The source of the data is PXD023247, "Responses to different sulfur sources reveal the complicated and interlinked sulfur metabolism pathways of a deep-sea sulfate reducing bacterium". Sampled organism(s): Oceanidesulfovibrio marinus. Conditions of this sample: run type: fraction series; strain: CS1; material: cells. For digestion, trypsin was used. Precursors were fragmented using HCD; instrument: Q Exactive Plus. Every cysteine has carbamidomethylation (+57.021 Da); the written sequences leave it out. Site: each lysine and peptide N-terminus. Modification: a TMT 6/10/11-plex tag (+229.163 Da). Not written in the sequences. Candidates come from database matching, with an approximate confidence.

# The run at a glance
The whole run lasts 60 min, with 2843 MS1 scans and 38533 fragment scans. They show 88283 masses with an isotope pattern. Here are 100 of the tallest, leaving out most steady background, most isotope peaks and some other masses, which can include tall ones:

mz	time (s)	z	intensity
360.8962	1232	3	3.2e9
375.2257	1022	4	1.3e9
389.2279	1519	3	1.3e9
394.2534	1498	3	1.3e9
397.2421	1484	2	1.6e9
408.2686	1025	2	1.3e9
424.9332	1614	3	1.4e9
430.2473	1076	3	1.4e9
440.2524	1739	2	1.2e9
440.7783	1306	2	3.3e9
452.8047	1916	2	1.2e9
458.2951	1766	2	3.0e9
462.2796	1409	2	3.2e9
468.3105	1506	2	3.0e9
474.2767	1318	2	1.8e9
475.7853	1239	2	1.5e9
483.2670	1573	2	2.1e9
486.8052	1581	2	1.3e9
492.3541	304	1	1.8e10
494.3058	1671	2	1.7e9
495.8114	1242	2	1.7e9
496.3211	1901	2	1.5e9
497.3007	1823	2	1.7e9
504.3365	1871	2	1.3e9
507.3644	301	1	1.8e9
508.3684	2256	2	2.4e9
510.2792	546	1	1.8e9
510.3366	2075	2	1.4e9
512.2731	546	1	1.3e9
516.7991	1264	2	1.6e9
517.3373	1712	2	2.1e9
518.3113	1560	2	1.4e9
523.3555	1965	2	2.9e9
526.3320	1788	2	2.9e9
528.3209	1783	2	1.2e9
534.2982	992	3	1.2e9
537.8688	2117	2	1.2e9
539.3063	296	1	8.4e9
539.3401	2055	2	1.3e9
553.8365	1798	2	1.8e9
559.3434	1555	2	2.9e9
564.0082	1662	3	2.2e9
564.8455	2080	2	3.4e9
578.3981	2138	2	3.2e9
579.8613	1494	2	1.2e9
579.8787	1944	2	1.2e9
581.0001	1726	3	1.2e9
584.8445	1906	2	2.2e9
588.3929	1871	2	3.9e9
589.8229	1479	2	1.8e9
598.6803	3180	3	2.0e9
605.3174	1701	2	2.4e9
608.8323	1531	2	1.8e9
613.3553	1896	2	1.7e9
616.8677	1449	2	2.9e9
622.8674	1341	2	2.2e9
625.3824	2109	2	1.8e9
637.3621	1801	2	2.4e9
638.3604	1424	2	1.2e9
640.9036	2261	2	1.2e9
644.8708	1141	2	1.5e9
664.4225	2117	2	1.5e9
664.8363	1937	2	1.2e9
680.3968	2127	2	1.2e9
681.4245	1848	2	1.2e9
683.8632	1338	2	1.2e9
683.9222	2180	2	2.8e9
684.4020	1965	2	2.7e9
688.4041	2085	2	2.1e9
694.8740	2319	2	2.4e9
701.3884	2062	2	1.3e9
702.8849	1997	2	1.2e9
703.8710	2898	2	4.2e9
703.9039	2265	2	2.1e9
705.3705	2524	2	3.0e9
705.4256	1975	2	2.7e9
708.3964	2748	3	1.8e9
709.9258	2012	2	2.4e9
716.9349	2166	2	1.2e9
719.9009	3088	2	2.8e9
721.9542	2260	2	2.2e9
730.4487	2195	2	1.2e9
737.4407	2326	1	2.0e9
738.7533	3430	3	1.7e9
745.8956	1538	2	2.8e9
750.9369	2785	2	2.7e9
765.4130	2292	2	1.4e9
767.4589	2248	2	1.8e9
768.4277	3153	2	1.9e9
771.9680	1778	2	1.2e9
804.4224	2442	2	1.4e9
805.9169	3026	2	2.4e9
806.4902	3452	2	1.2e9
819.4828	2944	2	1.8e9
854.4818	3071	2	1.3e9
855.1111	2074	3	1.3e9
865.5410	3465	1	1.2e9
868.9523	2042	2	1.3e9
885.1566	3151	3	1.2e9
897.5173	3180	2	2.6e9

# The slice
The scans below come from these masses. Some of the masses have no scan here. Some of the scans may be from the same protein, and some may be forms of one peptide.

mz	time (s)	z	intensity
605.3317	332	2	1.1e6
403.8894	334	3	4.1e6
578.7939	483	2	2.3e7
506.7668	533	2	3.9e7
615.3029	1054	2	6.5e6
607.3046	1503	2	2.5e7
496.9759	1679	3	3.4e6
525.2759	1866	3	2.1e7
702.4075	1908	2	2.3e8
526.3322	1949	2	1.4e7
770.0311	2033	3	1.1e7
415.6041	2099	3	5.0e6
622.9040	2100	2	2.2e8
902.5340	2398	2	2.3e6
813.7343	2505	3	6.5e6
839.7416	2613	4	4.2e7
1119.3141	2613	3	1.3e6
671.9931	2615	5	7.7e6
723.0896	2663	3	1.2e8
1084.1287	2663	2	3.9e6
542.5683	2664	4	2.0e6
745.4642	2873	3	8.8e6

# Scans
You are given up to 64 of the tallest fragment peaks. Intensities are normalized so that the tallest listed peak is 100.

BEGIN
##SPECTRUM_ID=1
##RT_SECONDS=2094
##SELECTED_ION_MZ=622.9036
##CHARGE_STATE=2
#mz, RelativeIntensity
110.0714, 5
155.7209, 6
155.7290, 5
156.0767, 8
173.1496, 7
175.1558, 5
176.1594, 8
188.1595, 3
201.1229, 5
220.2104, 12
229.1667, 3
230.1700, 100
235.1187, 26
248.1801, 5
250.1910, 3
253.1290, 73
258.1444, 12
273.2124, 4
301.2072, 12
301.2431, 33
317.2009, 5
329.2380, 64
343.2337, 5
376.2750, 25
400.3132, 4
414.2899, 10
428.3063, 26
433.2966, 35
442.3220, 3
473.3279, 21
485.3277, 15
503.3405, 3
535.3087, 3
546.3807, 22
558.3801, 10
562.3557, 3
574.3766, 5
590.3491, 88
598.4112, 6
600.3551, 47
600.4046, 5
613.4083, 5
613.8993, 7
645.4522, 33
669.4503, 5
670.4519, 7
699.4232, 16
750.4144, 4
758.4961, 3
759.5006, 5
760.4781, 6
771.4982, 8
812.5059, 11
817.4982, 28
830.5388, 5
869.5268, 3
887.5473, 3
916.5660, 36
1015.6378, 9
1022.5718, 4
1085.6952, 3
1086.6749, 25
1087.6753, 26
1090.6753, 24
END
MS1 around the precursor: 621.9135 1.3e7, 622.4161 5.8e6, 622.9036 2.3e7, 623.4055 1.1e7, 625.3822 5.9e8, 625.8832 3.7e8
Peak annotations: 376.2750 [y1], 433.2966 [y2], 546.3807 [y3], 645.4522 [y4], 760.4781 [y5], 817.4982 [y6], 916.5660 [y7], 329.2380 [b1], 428.3063 [b2], 485.3277 [b3], 600.3551 [b4], 699.4232 [b5], 812.5059 [b6], 869.5268 [b7], 301.2431 [a1], 400.3132 [a2], 613.8993 [p-H2O++], 230.1700 [tag ion]
Leading candidate: VVGDVIGK (99%)
Protein: DNA gyrase subunit A (gyrA, A0A6P1ZJT4)
Likely also present: ALALATPK/2 at m/z 621.91, with 414.2899 [b2], 473.3279 [y2], 574.3766 [y3], 598.4112 [b4], 669.4503 [b5], 758.4961 [y5]

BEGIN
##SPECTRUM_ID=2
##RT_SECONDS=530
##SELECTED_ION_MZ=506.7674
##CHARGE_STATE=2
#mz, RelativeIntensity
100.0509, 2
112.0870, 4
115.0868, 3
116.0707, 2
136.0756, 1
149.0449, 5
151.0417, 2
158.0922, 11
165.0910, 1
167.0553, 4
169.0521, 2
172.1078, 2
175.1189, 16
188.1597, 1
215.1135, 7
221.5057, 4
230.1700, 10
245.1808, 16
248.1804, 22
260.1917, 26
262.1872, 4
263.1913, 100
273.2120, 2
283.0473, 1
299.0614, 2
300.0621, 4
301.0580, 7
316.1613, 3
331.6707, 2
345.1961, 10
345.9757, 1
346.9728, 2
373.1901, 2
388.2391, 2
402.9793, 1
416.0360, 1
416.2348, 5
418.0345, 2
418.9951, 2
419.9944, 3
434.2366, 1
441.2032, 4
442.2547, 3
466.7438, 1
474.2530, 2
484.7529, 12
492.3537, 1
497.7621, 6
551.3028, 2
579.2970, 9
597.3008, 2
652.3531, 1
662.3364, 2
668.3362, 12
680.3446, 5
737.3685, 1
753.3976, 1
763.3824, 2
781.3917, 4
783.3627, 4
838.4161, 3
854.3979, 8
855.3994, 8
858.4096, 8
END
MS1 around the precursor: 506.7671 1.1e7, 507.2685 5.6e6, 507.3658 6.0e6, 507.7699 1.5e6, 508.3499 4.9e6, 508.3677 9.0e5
Peak annotations: 175.1189 [y1], 434.2366 [y4], 597.3008 [y5], 668.3362 [y6], 345.1961 [b1], 416.2348 [b2], 579.2970 [b3], 680.3446 [b4], 781.3917 [b5], 838.4161 [b6], 158.0922 [y1-NH3], 215.1135 [y2-NH3], 316.1613 [y3-NH3], 662.3364 [b4-H2O], 763.3824 [b5-H2O], 388.2391 [a2], 551.3028 [a3], 652.3531 [a4], 753.3976 [a5], 497.7621 [p-H2O++], 112.0870 [imm(R-NH3)], 136.0756 [imm(Y)], 230.1700 [tag ion]
Leading candidate: DAYTTGR (99%)
Protein: DNA gyrase subunit A (gyrA, A0A6P1ZJT4)

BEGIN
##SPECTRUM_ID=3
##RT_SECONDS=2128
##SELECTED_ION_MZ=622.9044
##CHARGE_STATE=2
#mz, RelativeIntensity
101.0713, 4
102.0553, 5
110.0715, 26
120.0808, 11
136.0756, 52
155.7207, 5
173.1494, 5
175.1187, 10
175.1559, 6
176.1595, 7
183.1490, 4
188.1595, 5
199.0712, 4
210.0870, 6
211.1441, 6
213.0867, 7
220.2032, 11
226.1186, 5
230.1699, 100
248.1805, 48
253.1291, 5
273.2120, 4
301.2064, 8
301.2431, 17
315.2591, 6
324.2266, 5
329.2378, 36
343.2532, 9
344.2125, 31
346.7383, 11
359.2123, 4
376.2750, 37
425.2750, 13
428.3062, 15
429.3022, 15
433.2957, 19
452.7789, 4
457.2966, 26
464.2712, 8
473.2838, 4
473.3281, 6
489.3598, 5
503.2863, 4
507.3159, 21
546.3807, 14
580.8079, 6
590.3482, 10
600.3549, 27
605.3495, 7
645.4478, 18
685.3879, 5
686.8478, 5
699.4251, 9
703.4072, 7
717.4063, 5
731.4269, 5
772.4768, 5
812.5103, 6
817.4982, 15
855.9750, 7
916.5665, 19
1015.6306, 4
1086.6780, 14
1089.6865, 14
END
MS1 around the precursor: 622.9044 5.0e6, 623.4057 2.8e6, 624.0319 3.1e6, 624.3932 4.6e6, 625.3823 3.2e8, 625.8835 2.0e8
The same precursor as scan 1. Shared peaks include scan 1's b5, b6, y1, y2, y3, y4, y6 and y7.
Peak annotations: 376.2750 [y1], 433.2957 [y2], 546.3807 [y3], 645.4478 [y4], 817.4982 [y6], 916.5665 [y7], 329.2378 [b1], 428.3062 [b2], 600.3549 [b4], 699.4251 [b5], 812.5103 [b6], 301.2431 [a1], 230.1699 [tag ion]
Leading candidate: VVGDVIGK (99%)
Protein: DNA gyrase subunit A (gyrA, A0A6P1ZJT4)

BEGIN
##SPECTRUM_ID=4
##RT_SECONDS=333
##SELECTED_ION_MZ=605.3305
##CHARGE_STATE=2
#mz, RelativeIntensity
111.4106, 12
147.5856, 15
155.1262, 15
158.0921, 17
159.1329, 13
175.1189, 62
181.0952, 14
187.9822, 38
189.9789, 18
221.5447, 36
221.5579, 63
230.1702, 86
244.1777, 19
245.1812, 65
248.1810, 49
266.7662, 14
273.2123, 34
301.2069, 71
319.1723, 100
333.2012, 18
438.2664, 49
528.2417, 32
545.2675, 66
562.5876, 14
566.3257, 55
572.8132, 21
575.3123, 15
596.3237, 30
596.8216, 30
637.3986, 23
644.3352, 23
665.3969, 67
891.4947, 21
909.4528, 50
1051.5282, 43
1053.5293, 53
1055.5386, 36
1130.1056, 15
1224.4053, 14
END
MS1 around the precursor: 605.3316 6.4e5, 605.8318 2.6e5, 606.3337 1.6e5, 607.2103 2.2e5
Peak annotations: 175.1189 [y1], 319.1723 [y3], 545.2675 [y5], 644.3352 [y6], 909.4528 [y8], 301.2069 [b1], 438.2664 [b2], 566.3257 [b3], 665.3969 [b4], 333.2012 [b4++], 891.4947 [b6], 158.0921 [y1-NH3], 528.2417 [y5-NH3], 273.2123 [a1], 637.3986 [a4], 596.3237 [p-H2O++], 596.8216 [p-NH3++], 230.1702 [tag ion]
Leading candidate: AHQVPEGSR (99%)
Protein: DNA gyrase subunit A (gyrA, A0A6P1ZJT4)

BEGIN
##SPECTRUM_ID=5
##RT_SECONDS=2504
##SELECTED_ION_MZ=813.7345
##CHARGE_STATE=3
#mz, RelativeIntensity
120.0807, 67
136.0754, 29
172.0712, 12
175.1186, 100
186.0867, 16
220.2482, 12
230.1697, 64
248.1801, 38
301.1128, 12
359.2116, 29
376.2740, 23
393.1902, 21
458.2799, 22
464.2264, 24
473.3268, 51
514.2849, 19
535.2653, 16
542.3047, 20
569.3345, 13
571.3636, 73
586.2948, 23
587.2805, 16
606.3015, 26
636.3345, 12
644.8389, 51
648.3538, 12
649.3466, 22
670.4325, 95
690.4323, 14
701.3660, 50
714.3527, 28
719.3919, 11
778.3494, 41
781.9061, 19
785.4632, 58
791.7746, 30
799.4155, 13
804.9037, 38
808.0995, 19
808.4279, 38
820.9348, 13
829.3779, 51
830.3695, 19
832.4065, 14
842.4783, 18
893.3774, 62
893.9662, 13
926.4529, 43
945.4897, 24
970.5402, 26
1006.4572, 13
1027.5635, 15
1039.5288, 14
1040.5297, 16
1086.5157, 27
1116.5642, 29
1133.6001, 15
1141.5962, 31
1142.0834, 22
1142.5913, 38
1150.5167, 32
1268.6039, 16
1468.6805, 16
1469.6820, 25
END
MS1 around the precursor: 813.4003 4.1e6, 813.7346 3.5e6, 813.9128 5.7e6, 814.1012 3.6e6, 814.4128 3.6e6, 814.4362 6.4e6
Peak annotations: 175.1186 [y1], 393.1902 [y3], 464.2264 [y4], 535.2653 [y5], 606.3015 [y6], 778.3494 [y8], 893.3774 [y9], 1006.4572 [y10], 1150.5167 [y12], 458.2799 [b2], 571.3636 [b3], 670.4325 [b4], 785.4632 [b5], 842.4783 [b6], 970.5402 [b7], 1027.5635 [b8], 1141.5962 [b9], 542.3047 [y6-CH4SO], 714.3527 [y8-CH4SO], 829.3779 [y9-CH4SO], 1086.5157 [y12-CH4SO], 301.1128 [internal DGQ], 120.0807 [imm(F)], 230.1697 [tag ion], 1142.5913 [b9 isotope]
Leading candidate: DLLVDGQGNFGSIDGDAAAAM[+15.9949]R as its M+1 isotope (99%)
Protein: DNA gyrase subunit A (gyrA, A0A6P1ZJT4)

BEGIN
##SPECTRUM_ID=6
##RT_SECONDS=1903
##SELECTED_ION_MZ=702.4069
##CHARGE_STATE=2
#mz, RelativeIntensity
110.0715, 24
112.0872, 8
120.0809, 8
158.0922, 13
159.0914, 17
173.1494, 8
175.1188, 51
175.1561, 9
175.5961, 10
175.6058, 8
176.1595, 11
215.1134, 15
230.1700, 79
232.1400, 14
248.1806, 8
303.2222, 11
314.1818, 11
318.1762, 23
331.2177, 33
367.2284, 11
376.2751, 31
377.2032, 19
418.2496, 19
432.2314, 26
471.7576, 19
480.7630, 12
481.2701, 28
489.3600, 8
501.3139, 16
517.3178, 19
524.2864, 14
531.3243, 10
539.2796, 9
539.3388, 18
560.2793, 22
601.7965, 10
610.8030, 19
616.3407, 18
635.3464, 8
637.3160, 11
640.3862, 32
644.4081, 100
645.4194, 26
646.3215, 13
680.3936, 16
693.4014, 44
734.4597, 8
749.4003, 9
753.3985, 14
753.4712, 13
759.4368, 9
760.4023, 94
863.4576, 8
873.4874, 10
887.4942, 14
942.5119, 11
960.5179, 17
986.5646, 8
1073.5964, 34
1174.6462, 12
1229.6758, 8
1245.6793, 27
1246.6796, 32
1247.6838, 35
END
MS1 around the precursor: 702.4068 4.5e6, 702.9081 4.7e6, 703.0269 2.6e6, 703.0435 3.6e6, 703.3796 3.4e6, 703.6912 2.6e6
Peak annotations: 175.1188 [y1], 232.1400 [y2], 531.3243 [y5], 644.4081 [y6], 759.4368 [y7], 887.4942 [y8], 986.5646 [y9], 331.2177 [b1], 418.2496 [b2], 517.3178 [b3], 760.4023 [b5], 873.4874 [b6], 960.5179 [b7], 1073.5964 [b8], 158.0922 [y1-NH3], 215.1134 [y2-NH3], 314.1818 [y3-NH3], 942.5119 [b7-H2O], 303.2222 [a1], 693.4014 [p-H2O++], 112.0872 [imm(R-NH3)], 230.1700 [tag ion]
Leading candidate: TSVQDISLVGR (99%)
Protein: DNA gyrase subunit A (gyrA, A0A6P1ZJT4)
Likely also present: HNPGIDVDEFHDVINR/3 at m/z 702.69, with 481.2701 [b2], 501.3139 [y4], 616.3407 [y5], 635.3464 [b4], 753.3985 [y6], 863.4576 [b6]

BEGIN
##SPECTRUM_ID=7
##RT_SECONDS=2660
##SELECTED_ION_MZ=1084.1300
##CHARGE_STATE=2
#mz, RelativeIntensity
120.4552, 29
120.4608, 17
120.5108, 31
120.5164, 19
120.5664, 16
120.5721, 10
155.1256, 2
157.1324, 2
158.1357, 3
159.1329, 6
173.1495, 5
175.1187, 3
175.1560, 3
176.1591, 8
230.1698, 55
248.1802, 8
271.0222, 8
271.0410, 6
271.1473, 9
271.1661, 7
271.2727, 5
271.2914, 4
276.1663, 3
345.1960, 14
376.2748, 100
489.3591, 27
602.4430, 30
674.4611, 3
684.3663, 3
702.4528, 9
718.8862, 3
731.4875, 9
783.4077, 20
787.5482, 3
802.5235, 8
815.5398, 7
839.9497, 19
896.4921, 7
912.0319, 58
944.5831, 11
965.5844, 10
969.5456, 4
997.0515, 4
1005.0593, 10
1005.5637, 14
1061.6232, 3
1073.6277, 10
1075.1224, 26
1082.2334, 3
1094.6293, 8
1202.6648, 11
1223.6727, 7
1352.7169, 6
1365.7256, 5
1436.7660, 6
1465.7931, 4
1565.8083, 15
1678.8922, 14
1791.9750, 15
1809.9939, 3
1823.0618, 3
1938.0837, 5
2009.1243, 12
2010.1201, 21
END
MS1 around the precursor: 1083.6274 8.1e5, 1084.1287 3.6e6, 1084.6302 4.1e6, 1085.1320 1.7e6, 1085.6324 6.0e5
Peak annotations: 376.2748 [y1], 489.3591 [y2], 602.4430 [y3], 731.4875 [y4], 802.5235 [y5], 965.5844 [y6], 1094.6293 [y7], 1223.6727 [y8], 1352.7169 [y9], 1465.7931 [y10], 1823.0618 [y11], 912.0319 [y11++], 345.1960 [b1], 702.4528 [b2], 815.5398 [b3], 944.5831 [b4], 1073.6277 [b5], 1202.6648 [b6], 1365.7256 [b7], 1436.7660 [b8], 718.8862 [b8++], 1565.8083 [b9], 783.4077 [b9++], 1678.8922 [b10], 839.9497 [b10++], 1791.9750 [b11], 896.4921 [b11++], 674.4611 [a2], 787.5482 [a3], 1075.1224 [p-H2O++], 230.1698 [tag ion]
Leading candidate: DKLEEEYAELIK (99%)
Protein: DNA gyrase subunit A (gyrA, A0A6P1ZJT4)

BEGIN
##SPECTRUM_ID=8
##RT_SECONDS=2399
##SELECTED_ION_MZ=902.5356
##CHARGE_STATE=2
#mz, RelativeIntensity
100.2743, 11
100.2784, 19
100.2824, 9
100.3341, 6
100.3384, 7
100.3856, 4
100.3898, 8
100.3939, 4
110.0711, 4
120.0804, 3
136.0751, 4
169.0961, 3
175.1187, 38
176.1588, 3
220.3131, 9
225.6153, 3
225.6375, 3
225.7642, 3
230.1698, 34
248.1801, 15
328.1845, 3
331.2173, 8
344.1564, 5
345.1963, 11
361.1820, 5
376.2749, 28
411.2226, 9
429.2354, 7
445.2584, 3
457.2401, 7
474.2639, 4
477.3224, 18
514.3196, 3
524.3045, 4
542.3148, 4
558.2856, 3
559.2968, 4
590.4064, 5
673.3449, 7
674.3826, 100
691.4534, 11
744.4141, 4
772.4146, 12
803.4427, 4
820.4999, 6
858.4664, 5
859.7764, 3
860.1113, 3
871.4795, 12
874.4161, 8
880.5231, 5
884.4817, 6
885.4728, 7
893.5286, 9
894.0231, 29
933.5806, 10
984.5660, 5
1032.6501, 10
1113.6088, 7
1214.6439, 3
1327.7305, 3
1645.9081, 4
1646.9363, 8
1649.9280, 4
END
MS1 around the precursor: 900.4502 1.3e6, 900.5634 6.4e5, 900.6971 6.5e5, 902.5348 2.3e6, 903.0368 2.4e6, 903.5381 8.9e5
Peak annotations: no ion series assigned
Leading candidate: unassigned

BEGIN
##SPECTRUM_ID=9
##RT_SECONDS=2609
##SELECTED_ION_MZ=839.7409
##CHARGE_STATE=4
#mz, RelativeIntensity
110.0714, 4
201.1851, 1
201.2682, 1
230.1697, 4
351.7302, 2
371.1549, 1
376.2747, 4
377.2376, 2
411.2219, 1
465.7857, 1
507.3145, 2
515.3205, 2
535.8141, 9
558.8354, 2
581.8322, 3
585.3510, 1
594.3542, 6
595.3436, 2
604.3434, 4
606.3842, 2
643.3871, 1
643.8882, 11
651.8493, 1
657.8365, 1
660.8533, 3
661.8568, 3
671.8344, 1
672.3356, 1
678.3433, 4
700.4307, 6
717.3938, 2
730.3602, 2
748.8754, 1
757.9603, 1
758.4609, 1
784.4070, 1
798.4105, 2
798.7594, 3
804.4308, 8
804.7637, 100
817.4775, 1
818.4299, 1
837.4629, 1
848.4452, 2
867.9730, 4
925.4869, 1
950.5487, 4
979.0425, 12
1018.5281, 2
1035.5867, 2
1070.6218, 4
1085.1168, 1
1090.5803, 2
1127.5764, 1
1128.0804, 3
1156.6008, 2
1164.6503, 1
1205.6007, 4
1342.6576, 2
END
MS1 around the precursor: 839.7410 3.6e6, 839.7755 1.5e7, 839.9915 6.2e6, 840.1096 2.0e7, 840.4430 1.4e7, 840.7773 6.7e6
Peak annotations: 376.2747 [y1], 757.9603 [y11++], 979.0425 [y15++], 1035.5867 [y16++], 1085.1168 [y17++], 351.7302 [b2++], 465.7857 [b4++], 515.3205 [b5++], 558.8354 [b6++], 594.3542 [b7++], 643.8882 [b8++], 700.4307 [b9++], 585.3510 [b7-H2O++], 230.1697 [tag ion], 758.4609 [y11++ isotope]
Leading candidate: KDEVVSAVIPSEETRPQILTISEK (90%)
Protein: DNA gyrase subunit A (gyrA, A0A6P1ZJT4)

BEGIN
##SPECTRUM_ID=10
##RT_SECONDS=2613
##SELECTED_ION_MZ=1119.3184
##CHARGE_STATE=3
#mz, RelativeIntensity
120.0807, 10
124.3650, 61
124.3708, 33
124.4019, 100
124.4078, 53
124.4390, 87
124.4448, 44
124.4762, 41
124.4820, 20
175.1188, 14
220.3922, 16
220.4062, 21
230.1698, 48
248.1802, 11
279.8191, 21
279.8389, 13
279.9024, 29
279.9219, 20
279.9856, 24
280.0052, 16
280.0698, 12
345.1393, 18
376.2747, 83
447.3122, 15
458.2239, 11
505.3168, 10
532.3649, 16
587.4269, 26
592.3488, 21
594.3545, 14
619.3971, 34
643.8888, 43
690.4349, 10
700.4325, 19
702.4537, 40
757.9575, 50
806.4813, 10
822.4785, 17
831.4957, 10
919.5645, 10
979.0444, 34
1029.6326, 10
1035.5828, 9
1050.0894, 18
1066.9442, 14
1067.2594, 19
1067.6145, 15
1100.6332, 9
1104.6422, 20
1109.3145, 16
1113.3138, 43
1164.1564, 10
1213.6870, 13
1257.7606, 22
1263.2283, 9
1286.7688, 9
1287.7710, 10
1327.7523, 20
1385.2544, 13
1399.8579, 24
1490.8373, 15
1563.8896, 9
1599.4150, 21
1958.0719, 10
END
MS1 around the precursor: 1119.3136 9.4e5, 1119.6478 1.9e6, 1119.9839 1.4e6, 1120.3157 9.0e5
Same neutral mass as scan 9, at another charge and at about the same time. Shared peaks include scan 9's b7++, b8++, b9++, y1, y11++, y15++ and y16++.
Peak annotations: 376.2747 [y1], 505.3168 [y2], 592.3488 [y3], 806.4813 [y5], 919.5645 [y6], 1257.7606 [y9], 757.9575 [y11++], 822.4785 [y12++], 979.0444 [y15++], 1035.5828 [y16++], 1164.1564 [y19++], 1213.6870 [y20++], 1263.2283 [y21++], 1327.7523 [y22++], 1385.2544 [y23++], 587.4269 [b1], 702.4537 [b2], 831.4957 [b3], 1029.6326 [b5], 594.3545 [b7++], 1286.7688 [b8], 643.8888 [b8++], 1399.8579 [b9], 700.4325 [b9++], 1050.0894 [b15++], 1490.8373 [b23++], 1113.3138 [p-H2O+++], 230.1698 [tag ion], 1287.7710 [b8 isotope]
Leading candidate: KDEVVSAVIPSEETRPQILTISEK (99%)
Protein: DNA gyrase subunit A (gyrA, A0A6P1ZJT4)

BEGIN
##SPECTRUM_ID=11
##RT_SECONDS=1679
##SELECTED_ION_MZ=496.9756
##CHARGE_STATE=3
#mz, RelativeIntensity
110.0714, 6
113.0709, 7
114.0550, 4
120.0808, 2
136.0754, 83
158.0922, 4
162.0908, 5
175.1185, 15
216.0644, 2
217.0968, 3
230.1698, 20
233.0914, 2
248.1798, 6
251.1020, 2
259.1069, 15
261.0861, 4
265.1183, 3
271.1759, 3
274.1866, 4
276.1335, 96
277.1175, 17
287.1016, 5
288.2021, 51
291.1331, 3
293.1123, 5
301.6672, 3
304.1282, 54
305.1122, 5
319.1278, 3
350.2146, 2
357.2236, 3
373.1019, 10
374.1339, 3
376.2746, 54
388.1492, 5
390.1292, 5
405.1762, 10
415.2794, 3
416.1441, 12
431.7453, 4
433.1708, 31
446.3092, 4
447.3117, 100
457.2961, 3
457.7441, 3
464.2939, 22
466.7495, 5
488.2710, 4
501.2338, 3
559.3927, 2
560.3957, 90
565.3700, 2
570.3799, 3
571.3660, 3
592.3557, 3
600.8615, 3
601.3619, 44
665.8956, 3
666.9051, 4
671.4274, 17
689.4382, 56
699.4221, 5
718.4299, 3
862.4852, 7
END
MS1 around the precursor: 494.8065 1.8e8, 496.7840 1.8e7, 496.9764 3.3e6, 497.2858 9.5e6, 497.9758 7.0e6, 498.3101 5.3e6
Peak annotations: 175.1185 [y1], 288.2021 [y2], 415.2794 [b3++], 601.3619 [b7++], 158.0922 [y1-NH3], 271.1759 [y2-NH3], 592.3557 [b7-H2O++], 230.1698 [tag ion]
Leading candidate: KIEGISDLR (85%) / something else (15%)
Protein: DNA gyrase subunit A (gyrA, A0A6P1ZJT4)

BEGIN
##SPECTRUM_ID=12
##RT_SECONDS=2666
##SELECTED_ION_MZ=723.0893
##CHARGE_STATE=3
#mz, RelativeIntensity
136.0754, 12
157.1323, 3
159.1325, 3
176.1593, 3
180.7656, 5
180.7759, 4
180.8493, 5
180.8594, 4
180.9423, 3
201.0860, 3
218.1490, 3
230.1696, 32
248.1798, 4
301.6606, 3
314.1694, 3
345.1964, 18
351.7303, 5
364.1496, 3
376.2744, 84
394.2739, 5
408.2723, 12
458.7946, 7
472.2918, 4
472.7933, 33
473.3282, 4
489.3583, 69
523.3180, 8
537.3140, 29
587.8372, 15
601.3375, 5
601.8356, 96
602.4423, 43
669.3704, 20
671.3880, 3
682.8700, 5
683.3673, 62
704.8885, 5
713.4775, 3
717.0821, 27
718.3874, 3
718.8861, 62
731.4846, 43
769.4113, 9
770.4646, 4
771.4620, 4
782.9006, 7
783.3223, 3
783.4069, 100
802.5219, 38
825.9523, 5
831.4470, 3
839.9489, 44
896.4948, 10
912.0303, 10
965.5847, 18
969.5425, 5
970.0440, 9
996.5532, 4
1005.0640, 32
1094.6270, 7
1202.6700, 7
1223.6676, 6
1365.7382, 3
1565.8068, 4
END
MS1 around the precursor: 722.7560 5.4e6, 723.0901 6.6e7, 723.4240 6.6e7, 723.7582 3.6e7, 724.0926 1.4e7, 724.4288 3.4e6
The same neutral mass as scan 7, in a different charge state and at about the same time. Shared peaks include that scan's y2, y3, y4, y5, y6, y7, y8 and y11++.
Peak annotations: 376.2744 [y1], 489.3583 [y2], 602.4423 [y3], 731.4846 [y4], 802.5219 [y5], 965.5847 [y6], 1094.6270 [y7], 1223.6676 [y8], 912.0303 [y11++], 345.1964 [b1], 351.7303 [b2++], 408.2723 [b3++], 472.7933 [b4++], 537.3140 [b5++], 1202.6700 [b6], 601.8356 [b6++], 1365.7382 [b7], 683.3673 [b7++], 718.8861 [b8++], 1565.8068 [b9], 783.4069 [b9++], 839.9489 [b10++], 896.4948 [b11++], 713.4775 [y4-H2O], 717.0821 [p-H2O+++], 201.0860 [internal AE], 314.1694 [internal AEL], 364.1496 [internal EYA], 136.0754 [imm(Y)], 230.1696 [tag ion]
Leading candidate: DKLEEEYAELIK (99%)
Protein: DNA gyrase subunit A (gyrA, A0A6P1ZJT4)

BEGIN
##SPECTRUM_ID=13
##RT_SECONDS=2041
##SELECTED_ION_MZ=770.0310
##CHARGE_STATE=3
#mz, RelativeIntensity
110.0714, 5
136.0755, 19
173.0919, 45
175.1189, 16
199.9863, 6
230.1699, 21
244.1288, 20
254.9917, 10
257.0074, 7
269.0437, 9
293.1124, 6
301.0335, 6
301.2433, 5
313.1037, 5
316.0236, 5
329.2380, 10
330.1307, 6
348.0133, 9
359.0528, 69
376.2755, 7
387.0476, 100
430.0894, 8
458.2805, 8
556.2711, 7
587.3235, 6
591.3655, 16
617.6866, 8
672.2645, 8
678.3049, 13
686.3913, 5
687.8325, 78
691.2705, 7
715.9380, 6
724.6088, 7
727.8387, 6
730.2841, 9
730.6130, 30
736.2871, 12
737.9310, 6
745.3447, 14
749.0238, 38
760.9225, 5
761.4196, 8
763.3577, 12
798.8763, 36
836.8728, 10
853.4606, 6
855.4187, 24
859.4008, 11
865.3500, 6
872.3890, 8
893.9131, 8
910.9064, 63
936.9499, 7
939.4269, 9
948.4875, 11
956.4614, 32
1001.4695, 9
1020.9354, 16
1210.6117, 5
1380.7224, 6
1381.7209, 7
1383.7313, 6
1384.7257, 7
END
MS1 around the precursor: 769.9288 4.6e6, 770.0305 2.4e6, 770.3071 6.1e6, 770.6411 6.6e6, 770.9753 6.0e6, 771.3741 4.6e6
Peak annotations: no ion series assigned
Leading candidate: no reliable match
Several fragments fit a peptide of similar m/z: VEEVFDNTK/2 at m/z 769.93, with 376.2755 [y1], 458.2805 [b2], 587.3235 [b3], 591.3655 [y3], 686.3913 [b4], 853.4606 [y5], 948.4875 [b6], 1210.6117 [y8]

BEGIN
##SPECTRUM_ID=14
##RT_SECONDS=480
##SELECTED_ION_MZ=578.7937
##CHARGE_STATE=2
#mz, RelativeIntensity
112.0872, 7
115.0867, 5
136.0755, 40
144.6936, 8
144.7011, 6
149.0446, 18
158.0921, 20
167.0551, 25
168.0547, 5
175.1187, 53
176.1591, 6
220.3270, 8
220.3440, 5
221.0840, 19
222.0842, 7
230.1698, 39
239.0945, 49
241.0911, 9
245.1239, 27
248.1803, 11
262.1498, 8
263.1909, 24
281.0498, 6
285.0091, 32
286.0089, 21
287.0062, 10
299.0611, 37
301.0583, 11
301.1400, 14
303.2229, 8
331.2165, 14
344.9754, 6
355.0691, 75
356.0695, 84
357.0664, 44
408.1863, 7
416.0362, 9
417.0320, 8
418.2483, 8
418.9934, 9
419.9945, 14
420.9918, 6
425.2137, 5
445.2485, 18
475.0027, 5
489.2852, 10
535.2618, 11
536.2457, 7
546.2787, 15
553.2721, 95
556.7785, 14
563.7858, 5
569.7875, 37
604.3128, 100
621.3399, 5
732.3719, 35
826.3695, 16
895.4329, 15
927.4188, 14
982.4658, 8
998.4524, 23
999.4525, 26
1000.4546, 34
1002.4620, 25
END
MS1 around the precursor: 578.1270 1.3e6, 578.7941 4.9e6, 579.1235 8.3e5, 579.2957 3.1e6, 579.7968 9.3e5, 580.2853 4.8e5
Peak annotations: 175.1187 [y1], 262.1498 [y2], 425.2137 [y3], 553.2721 [y4], 826.3695 [y7], 331.2165 [b1], 418.2483 [b2], 489.2852 [b3], 604.3128 [b4], 732.3719 [b5], 895.4329 [b6], 982.4658 [b7], 158.0921 [y1-NH3], 245.1239 [y2-NH3], 408.1863 [y3-NH3], 535.2618 [y4-H2O], 536.2457 [y4-NH3], 303.2229 [a1], 569.7875 [p-H2O++], 112.0872 [imm(R-NH3)], 136.0755 [imm(Y)], 230.1698 [tag ion]
Leading candidate: TSADQYSR (99%)
Protein: DNA gyrase subunit A (gyrA, A0A6P1ZJT4)

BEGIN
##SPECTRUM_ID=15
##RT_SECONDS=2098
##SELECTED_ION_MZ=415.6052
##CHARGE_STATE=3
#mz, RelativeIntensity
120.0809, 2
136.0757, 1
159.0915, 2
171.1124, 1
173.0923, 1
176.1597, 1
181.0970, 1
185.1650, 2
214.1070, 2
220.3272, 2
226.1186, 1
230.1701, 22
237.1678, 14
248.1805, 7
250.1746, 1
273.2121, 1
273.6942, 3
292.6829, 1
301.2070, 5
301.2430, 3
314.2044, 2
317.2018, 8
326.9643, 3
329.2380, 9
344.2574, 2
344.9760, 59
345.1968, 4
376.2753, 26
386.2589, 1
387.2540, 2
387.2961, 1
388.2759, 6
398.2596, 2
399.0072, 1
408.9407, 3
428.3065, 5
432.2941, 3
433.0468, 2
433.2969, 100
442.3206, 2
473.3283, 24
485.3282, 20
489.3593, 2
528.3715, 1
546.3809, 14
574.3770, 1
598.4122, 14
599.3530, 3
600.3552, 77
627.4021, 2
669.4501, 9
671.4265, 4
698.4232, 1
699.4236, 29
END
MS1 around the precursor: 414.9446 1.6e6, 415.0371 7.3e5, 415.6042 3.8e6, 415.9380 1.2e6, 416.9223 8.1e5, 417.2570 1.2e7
The same neutral mass as scan 3, at another charge. Shared peaks include scan 3's b1, b2, b4, b5, y1, y2 and y3.
Peak annotations: 376.2753 [y1], 433.2969 [y2], 546.3809 [y3], 273.6942 [y3++], 329.2380 [b1], 428.3065 [b2], 485.3282 [b3], 600.3552 [b4], 699.4236 [b5], 528.3715 [y3-H2O], 301.2430 [a1], 671.4265 [a5], 171.1124 [internal IG], 230.1701 [tag ion]
Leading candidate: VVGDVIGK (99%)
Protein: DNA gyrase subunit A (gyrA, A0A6P1ZJT4)

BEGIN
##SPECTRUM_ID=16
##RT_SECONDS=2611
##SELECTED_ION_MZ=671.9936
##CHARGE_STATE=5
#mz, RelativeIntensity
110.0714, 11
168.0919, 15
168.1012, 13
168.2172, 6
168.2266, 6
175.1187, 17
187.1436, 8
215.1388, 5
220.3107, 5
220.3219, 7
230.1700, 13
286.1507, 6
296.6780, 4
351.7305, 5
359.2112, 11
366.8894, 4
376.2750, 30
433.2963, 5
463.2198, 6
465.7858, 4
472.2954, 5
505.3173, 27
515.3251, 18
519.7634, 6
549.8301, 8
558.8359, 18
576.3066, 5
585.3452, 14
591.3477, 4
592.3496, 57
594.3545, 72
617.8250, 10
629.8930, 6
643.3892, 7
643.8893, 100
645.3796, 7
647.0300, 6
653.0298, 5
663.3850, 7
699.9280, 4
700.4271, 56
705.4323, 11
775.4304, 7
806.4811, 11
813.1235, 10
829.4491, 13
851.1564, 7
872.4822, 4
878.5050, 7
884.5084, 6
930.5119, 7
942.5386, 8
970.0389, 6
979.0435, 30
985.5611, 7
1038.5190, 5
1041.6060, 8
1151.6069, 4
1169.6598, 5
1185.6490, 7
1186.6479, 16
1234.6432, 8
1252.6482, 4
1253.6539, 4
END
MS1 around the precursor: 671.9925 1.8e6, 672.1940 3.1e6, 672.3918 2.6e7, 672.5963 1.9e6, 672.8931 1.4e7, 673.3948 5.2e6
The same neutral mass as scan 10, at another charge and at about the same time. Recurring here: that scan's b7++, b8++, b9++, y1, y2, y3, y5 and y15++.
Peak annotations: 376.2750 [y1], 505.3173 [y2], 592.3496 [y3], 296.6780 [y3++], 705.4323 [y4], 806.4811 [y5], 930.5119 [y14++], 979.0435 [y15++], 653.0298 [y15+++], 351.7305 [b2++], 465.7858 [b4++], 515.3251 [b5++], 558.8359 [b6++], 594.3545 [b7++], 643.8893 [b8++], 700.4271 [b9++], 775.4304 [b17+++], 813.1235 [b18+++], 884.5084 [b20+++], 970.0389 [y15-H2O++], 549.8301 [b6-H2O++], 585.3452 [b7-H2O++], 187.1436 [internal LT-CO], 215.1388 [internal LT], 230.1700 [tag ion]
Leading candidate: KDEVVSAVIPSEETRPQILTISEK (99%)
Protein: DNA gyrase subunit A (gyrA, A0A6P1ZJT4)
Likely also present: EIIDELVQR/2 at m/z 672.39, with 175.1187 [y1], 472.2954 [b2], 829.4491 [b5], 872.4822 [y7], 942.5386 [b6], 985.5611 [y8], 1041.6060 [b7], 1169.6598 [b8]

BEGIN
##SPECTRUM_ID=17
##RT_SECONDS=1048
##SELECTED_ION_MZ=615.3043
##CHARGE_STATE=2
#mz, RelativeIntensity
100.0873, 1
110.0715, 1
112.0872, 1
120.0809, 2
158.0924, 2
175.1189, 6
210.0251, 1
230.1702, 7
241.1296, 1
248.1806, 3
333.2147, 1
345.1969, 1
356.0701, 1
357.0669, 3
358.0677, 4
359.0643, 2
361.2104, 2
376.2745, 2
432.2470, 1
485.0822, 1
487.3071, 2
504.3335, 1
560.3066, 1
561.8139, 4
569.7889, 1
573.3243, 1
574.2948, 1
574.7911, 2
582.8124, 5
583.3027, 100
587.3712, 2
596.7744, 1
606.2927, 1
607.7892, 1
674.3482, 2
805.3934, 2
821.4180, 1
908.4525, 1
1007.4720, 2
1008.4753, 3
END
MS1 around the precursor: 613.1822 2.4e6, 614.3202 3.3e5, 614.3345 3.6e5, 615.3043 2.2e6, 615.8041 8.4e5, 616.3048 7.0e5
Peak annotations: 175.1189 [y1], 361.2104 [b1], 432.2470 [b2], 560.3066 [b3], 674.3482 [b4], 821.4180 [b5], 908.4525 [b6], 158.0924 [y1-NH3], 805.3934 [y7-CH4SO], 333.2147 [a1], 583.3027 [p-CH4SO++], 606.2927 [p-H2O++], 112.0872 [imm(R-NH3)], 120.0809 [imm(F)], 230.1702 [tag ion]
Leading candidate: MAQNFSM[+15.9949]R (90%)
Protein: DNA gyrase subunit A (gyrA, A0A6P1ZJT4)

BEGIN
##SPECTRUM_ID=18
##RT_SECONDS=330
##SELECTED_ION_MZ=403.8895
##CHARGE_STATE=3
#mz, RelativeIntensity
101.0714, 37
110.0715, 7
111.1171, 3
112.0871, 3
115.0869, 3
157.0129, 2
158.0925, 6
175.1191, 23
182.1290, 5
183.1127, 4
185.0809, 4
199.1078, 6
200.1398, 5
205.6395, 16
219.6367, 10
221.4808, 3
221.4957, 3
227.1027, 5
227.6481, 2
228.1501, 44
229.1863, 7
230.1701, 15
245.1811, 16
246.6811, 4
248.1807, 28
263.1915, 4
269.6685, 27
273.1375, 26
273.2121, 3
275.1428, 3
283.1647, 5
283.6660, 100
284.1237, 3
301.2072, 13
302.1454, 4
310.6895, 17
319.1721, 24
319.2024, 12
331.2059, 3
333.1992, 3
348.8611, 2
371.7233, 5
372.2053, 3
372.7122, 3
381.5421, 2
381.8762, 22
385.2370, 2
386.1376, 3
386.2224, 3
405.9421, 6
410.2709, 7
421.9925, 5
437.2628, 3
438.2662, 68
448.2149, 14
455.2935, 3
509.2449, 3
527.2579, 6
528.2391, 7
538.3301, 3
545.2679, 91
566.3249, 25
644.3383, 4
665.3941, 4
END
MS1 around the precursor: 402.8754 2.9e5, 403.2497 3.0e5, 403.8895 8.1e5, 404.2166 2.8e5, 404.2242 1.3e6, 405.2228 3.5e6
Same neutral mass as scan 4, in a different charge state and at about the same time. Recurring here: that scan's b2, b3, b4, b4++, y1, y3, y5 and y6.
Peak annotations: 175.1191 [y1], 319.1721 [y3], 448.2149 [y4], 545.2679 [y5], 273.1375 [y5++], 644.3383 [y6], 301.2072 [b1], 438.2662 [b2], 219.6367 [b2++], 566.3249 [b3], 283.6660 [b3++], 665.3941 [b4], 333.1992 [b4++], 158.0925 [y1-NH3], 302.1454 [y3-NH3], 527.2579 [y5-H2O], 528.2391 [y5-NH3], 273.2121 [a1], 410.2709 [a2], 538.3301 [a3], 199.1078 [internal PE-CO], 227.1027 [internal PE], 284.1237 [internal PEG], 101.0714 [imm(Q)], 110.0715 [imm(H)], 112.0871 [imm(R-NH3)], 230.1701 [tag ion]
Leading candidate: AHQVPEGSR (99%)
Protein: DNA gyrase subunit A (gyrA, A0A6P1ZJT4)

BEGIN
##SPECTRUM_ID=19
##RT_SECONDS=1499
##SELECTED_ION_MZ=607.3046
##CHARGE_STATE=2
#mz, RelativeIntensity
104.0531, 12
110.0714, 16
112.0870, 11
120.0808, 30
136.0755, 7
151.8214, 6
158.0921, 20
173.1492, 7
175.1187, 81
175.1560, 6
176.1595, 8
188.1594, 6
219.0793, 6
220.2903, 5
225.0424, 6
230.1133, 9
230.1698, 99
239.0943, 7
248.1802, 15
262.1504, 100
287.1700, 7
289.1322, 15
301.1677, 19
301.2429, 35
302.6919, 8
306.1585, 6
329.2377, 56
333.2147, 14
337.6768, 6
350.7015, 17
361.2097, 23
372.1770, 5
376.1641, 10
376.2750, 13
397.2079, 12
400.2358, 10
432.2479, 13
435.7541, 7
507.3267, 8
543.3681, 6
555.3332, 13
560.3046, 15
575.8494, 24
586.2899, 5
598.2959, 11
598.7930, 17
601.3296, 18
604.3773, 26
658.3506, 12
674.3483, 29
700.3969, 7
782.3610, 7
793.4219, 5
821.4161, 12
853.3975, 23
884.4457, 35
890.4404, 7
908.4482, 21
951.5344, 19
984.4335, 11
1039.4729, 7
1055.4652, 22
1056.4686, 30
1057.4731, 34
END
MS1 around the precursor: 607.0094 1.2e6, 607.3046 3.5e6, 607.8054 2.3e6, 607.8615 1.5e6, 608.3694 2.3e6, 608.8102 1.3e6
Against scan 17, this peptide measures about 16.00 Da lighter. The peaks in common include scan 17's b1, b2, b3, b4, b5, b6 and y1.
Peak annotations: 175.1187 [y1], 306.1585 [y2], 782.3610 [y6], 853.3975 [y7], 361.2097 [b1], 432.2479 [b2], 560.3046 [b3], 674.3483 [b4], 821.4161 [b5], 908.4482 [b6], 158.0921 [y1-NH3], 289.1322 [y2-NH3], 376.1641 [y3-NH3], 890.4404 [b6-H2O], 333.2147 [a1], 793.4219 [a5], 598.2959 [p-H2O++], 598.7930 [p-NH3++], 104.0531 [imm(M)], 112.0870 [imm(R-NH3)], 120.0808 [imm(F)], 230.1698 [tag ion]
Leading candidate: MAQNFSMR (99%)
Protein: DNA gyrase subunit A (gyrA, A0A6P1ZJT4)
Likely also present: VPEPALDSR/2 at m/z 606.84, with 262.1504 [y2], 555.3332 [b3], 658.3506 [y6], 884.4457 [y8], 951.5344 [b7]

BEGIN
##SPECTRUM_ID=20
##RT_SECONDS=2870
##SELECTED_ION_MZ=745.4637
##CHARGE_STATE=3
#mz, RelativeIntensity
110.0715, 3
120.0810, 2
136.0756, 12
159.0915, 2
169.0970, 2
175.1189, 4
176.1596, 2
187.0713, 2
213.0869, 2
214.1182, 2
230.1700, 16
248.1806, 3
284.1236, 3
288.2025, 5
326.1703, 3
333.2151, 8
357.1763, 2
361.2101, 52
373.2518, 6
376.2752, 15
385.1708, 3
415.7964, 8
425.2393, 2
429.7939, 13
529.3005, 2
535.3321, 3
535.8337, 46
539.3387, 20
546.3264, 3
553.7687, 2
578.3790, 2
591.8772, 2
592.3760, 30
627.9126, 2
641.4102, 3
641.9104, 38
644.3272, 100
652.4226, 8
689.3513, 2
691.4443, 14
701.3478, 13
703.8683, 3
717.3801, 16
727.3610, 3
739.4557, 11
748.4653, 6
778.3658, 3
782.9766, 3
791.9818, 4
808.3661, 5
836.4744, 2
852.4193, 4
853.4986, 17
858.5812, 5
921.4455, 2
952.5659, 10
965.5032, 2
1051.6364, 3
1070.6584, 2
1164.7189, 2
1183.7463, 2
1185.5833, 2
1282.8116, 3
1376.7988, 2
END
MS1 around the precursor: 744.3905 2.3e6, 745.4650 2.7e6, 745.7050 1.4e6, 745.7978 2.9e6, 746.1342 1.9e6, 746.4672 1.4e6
Peak annotations: 376.2752 [y1], 539.3387 [y2], 652.4226 [y3], 739.4557 [y4], 853.4986 [y5], 952.5659 [y6], 1051.6364 [y7], 1164.7189 [y8], 1376.7988 [y10], 373.2518 [b3++], 858.5812 [b4], 429.7939 [b4++], 1070.6584 [b6], 535.8337 [b6++], 1183.7463 [b7], 592.3760 [b7++], 1282.8116 [b8], 641.9104 [b8++], 691.4443 [b9++], 748.4653 [b10++], 791.9818 [b11++], 836.4744 [y5-NH3], 782.9766 [b11-H2O++], 213.0869 [internal PD], 214.1182 [internal VN], 326.1703 [internal IPD], 425.2393 [internal PDIV], 136.0756 [imm(Y)], 230.1700 [tag ion]
Leading candidate: KGTIPDIVVNSLYK (99%)
Protein: DNA gyrase subunit A (gyrA, A0A6P1ZJT4)

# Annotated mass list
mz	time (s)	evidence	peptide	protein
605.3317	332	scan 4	AHQVPEGSR	gyrA
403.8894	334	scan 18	AHQVPEGSR	gyrA
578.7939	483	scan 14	TSADQYSR	gyrA
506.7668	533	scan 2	DAYTTGR	gyrA
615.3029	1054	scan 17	MAQNFSM[+15.9949]R	gyrA
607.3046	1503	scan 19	MAQNFSMR	gyrA
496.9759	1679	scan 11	KIEGISDLR	gyrA
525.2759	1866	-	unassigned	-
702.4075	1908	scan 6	TSVQDISLVGR	gyrA
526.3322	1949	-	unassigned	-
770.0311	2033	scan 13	unassigned	-
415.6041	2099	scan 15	VVGDVIGK	gyrA
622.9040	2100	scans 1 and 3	VVGDVIGK	gyrA
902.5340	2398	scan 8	unassigned	-
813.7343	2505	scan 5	DLLVDGQGNFGSIDGDAAAAM[+15.9949]R as its M+1 isotope	gyrA
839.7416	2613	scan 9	KDEVVSAVIPSEETRPQILTISEK	gyrA
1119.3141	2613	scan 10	KDEVVSAVIPSEETRPQILTISEK	gyrA
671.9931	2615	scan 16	KDEVVSAVIPSEETRPQILTISEK	gyrA
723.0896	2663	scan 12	DKLEEEYAELIK	gyrA
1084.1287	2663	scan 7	DKLEEEYAELIK	gyrA
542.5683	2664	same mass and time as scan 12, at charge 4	DKLEEEYAELIK	gyrA
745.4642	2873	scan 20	KGTIPDIVVNSLYK	gyrA

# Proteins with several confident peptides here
- Scans 1, 2, 3, 4, 5, 6, 7, 9, 10, 11, 12, 14, 15, 16, 17, 18, 19 and 20: 11 peptides of DNA gyrase subunit A (gyrA, A0A6P1ZJT4). These scans cover residues 83-90, 106-135, 245-251, 298-306, 322-335, 451-462, 584-592, 638-645, 709-732 and 789-799 of its 826 residues.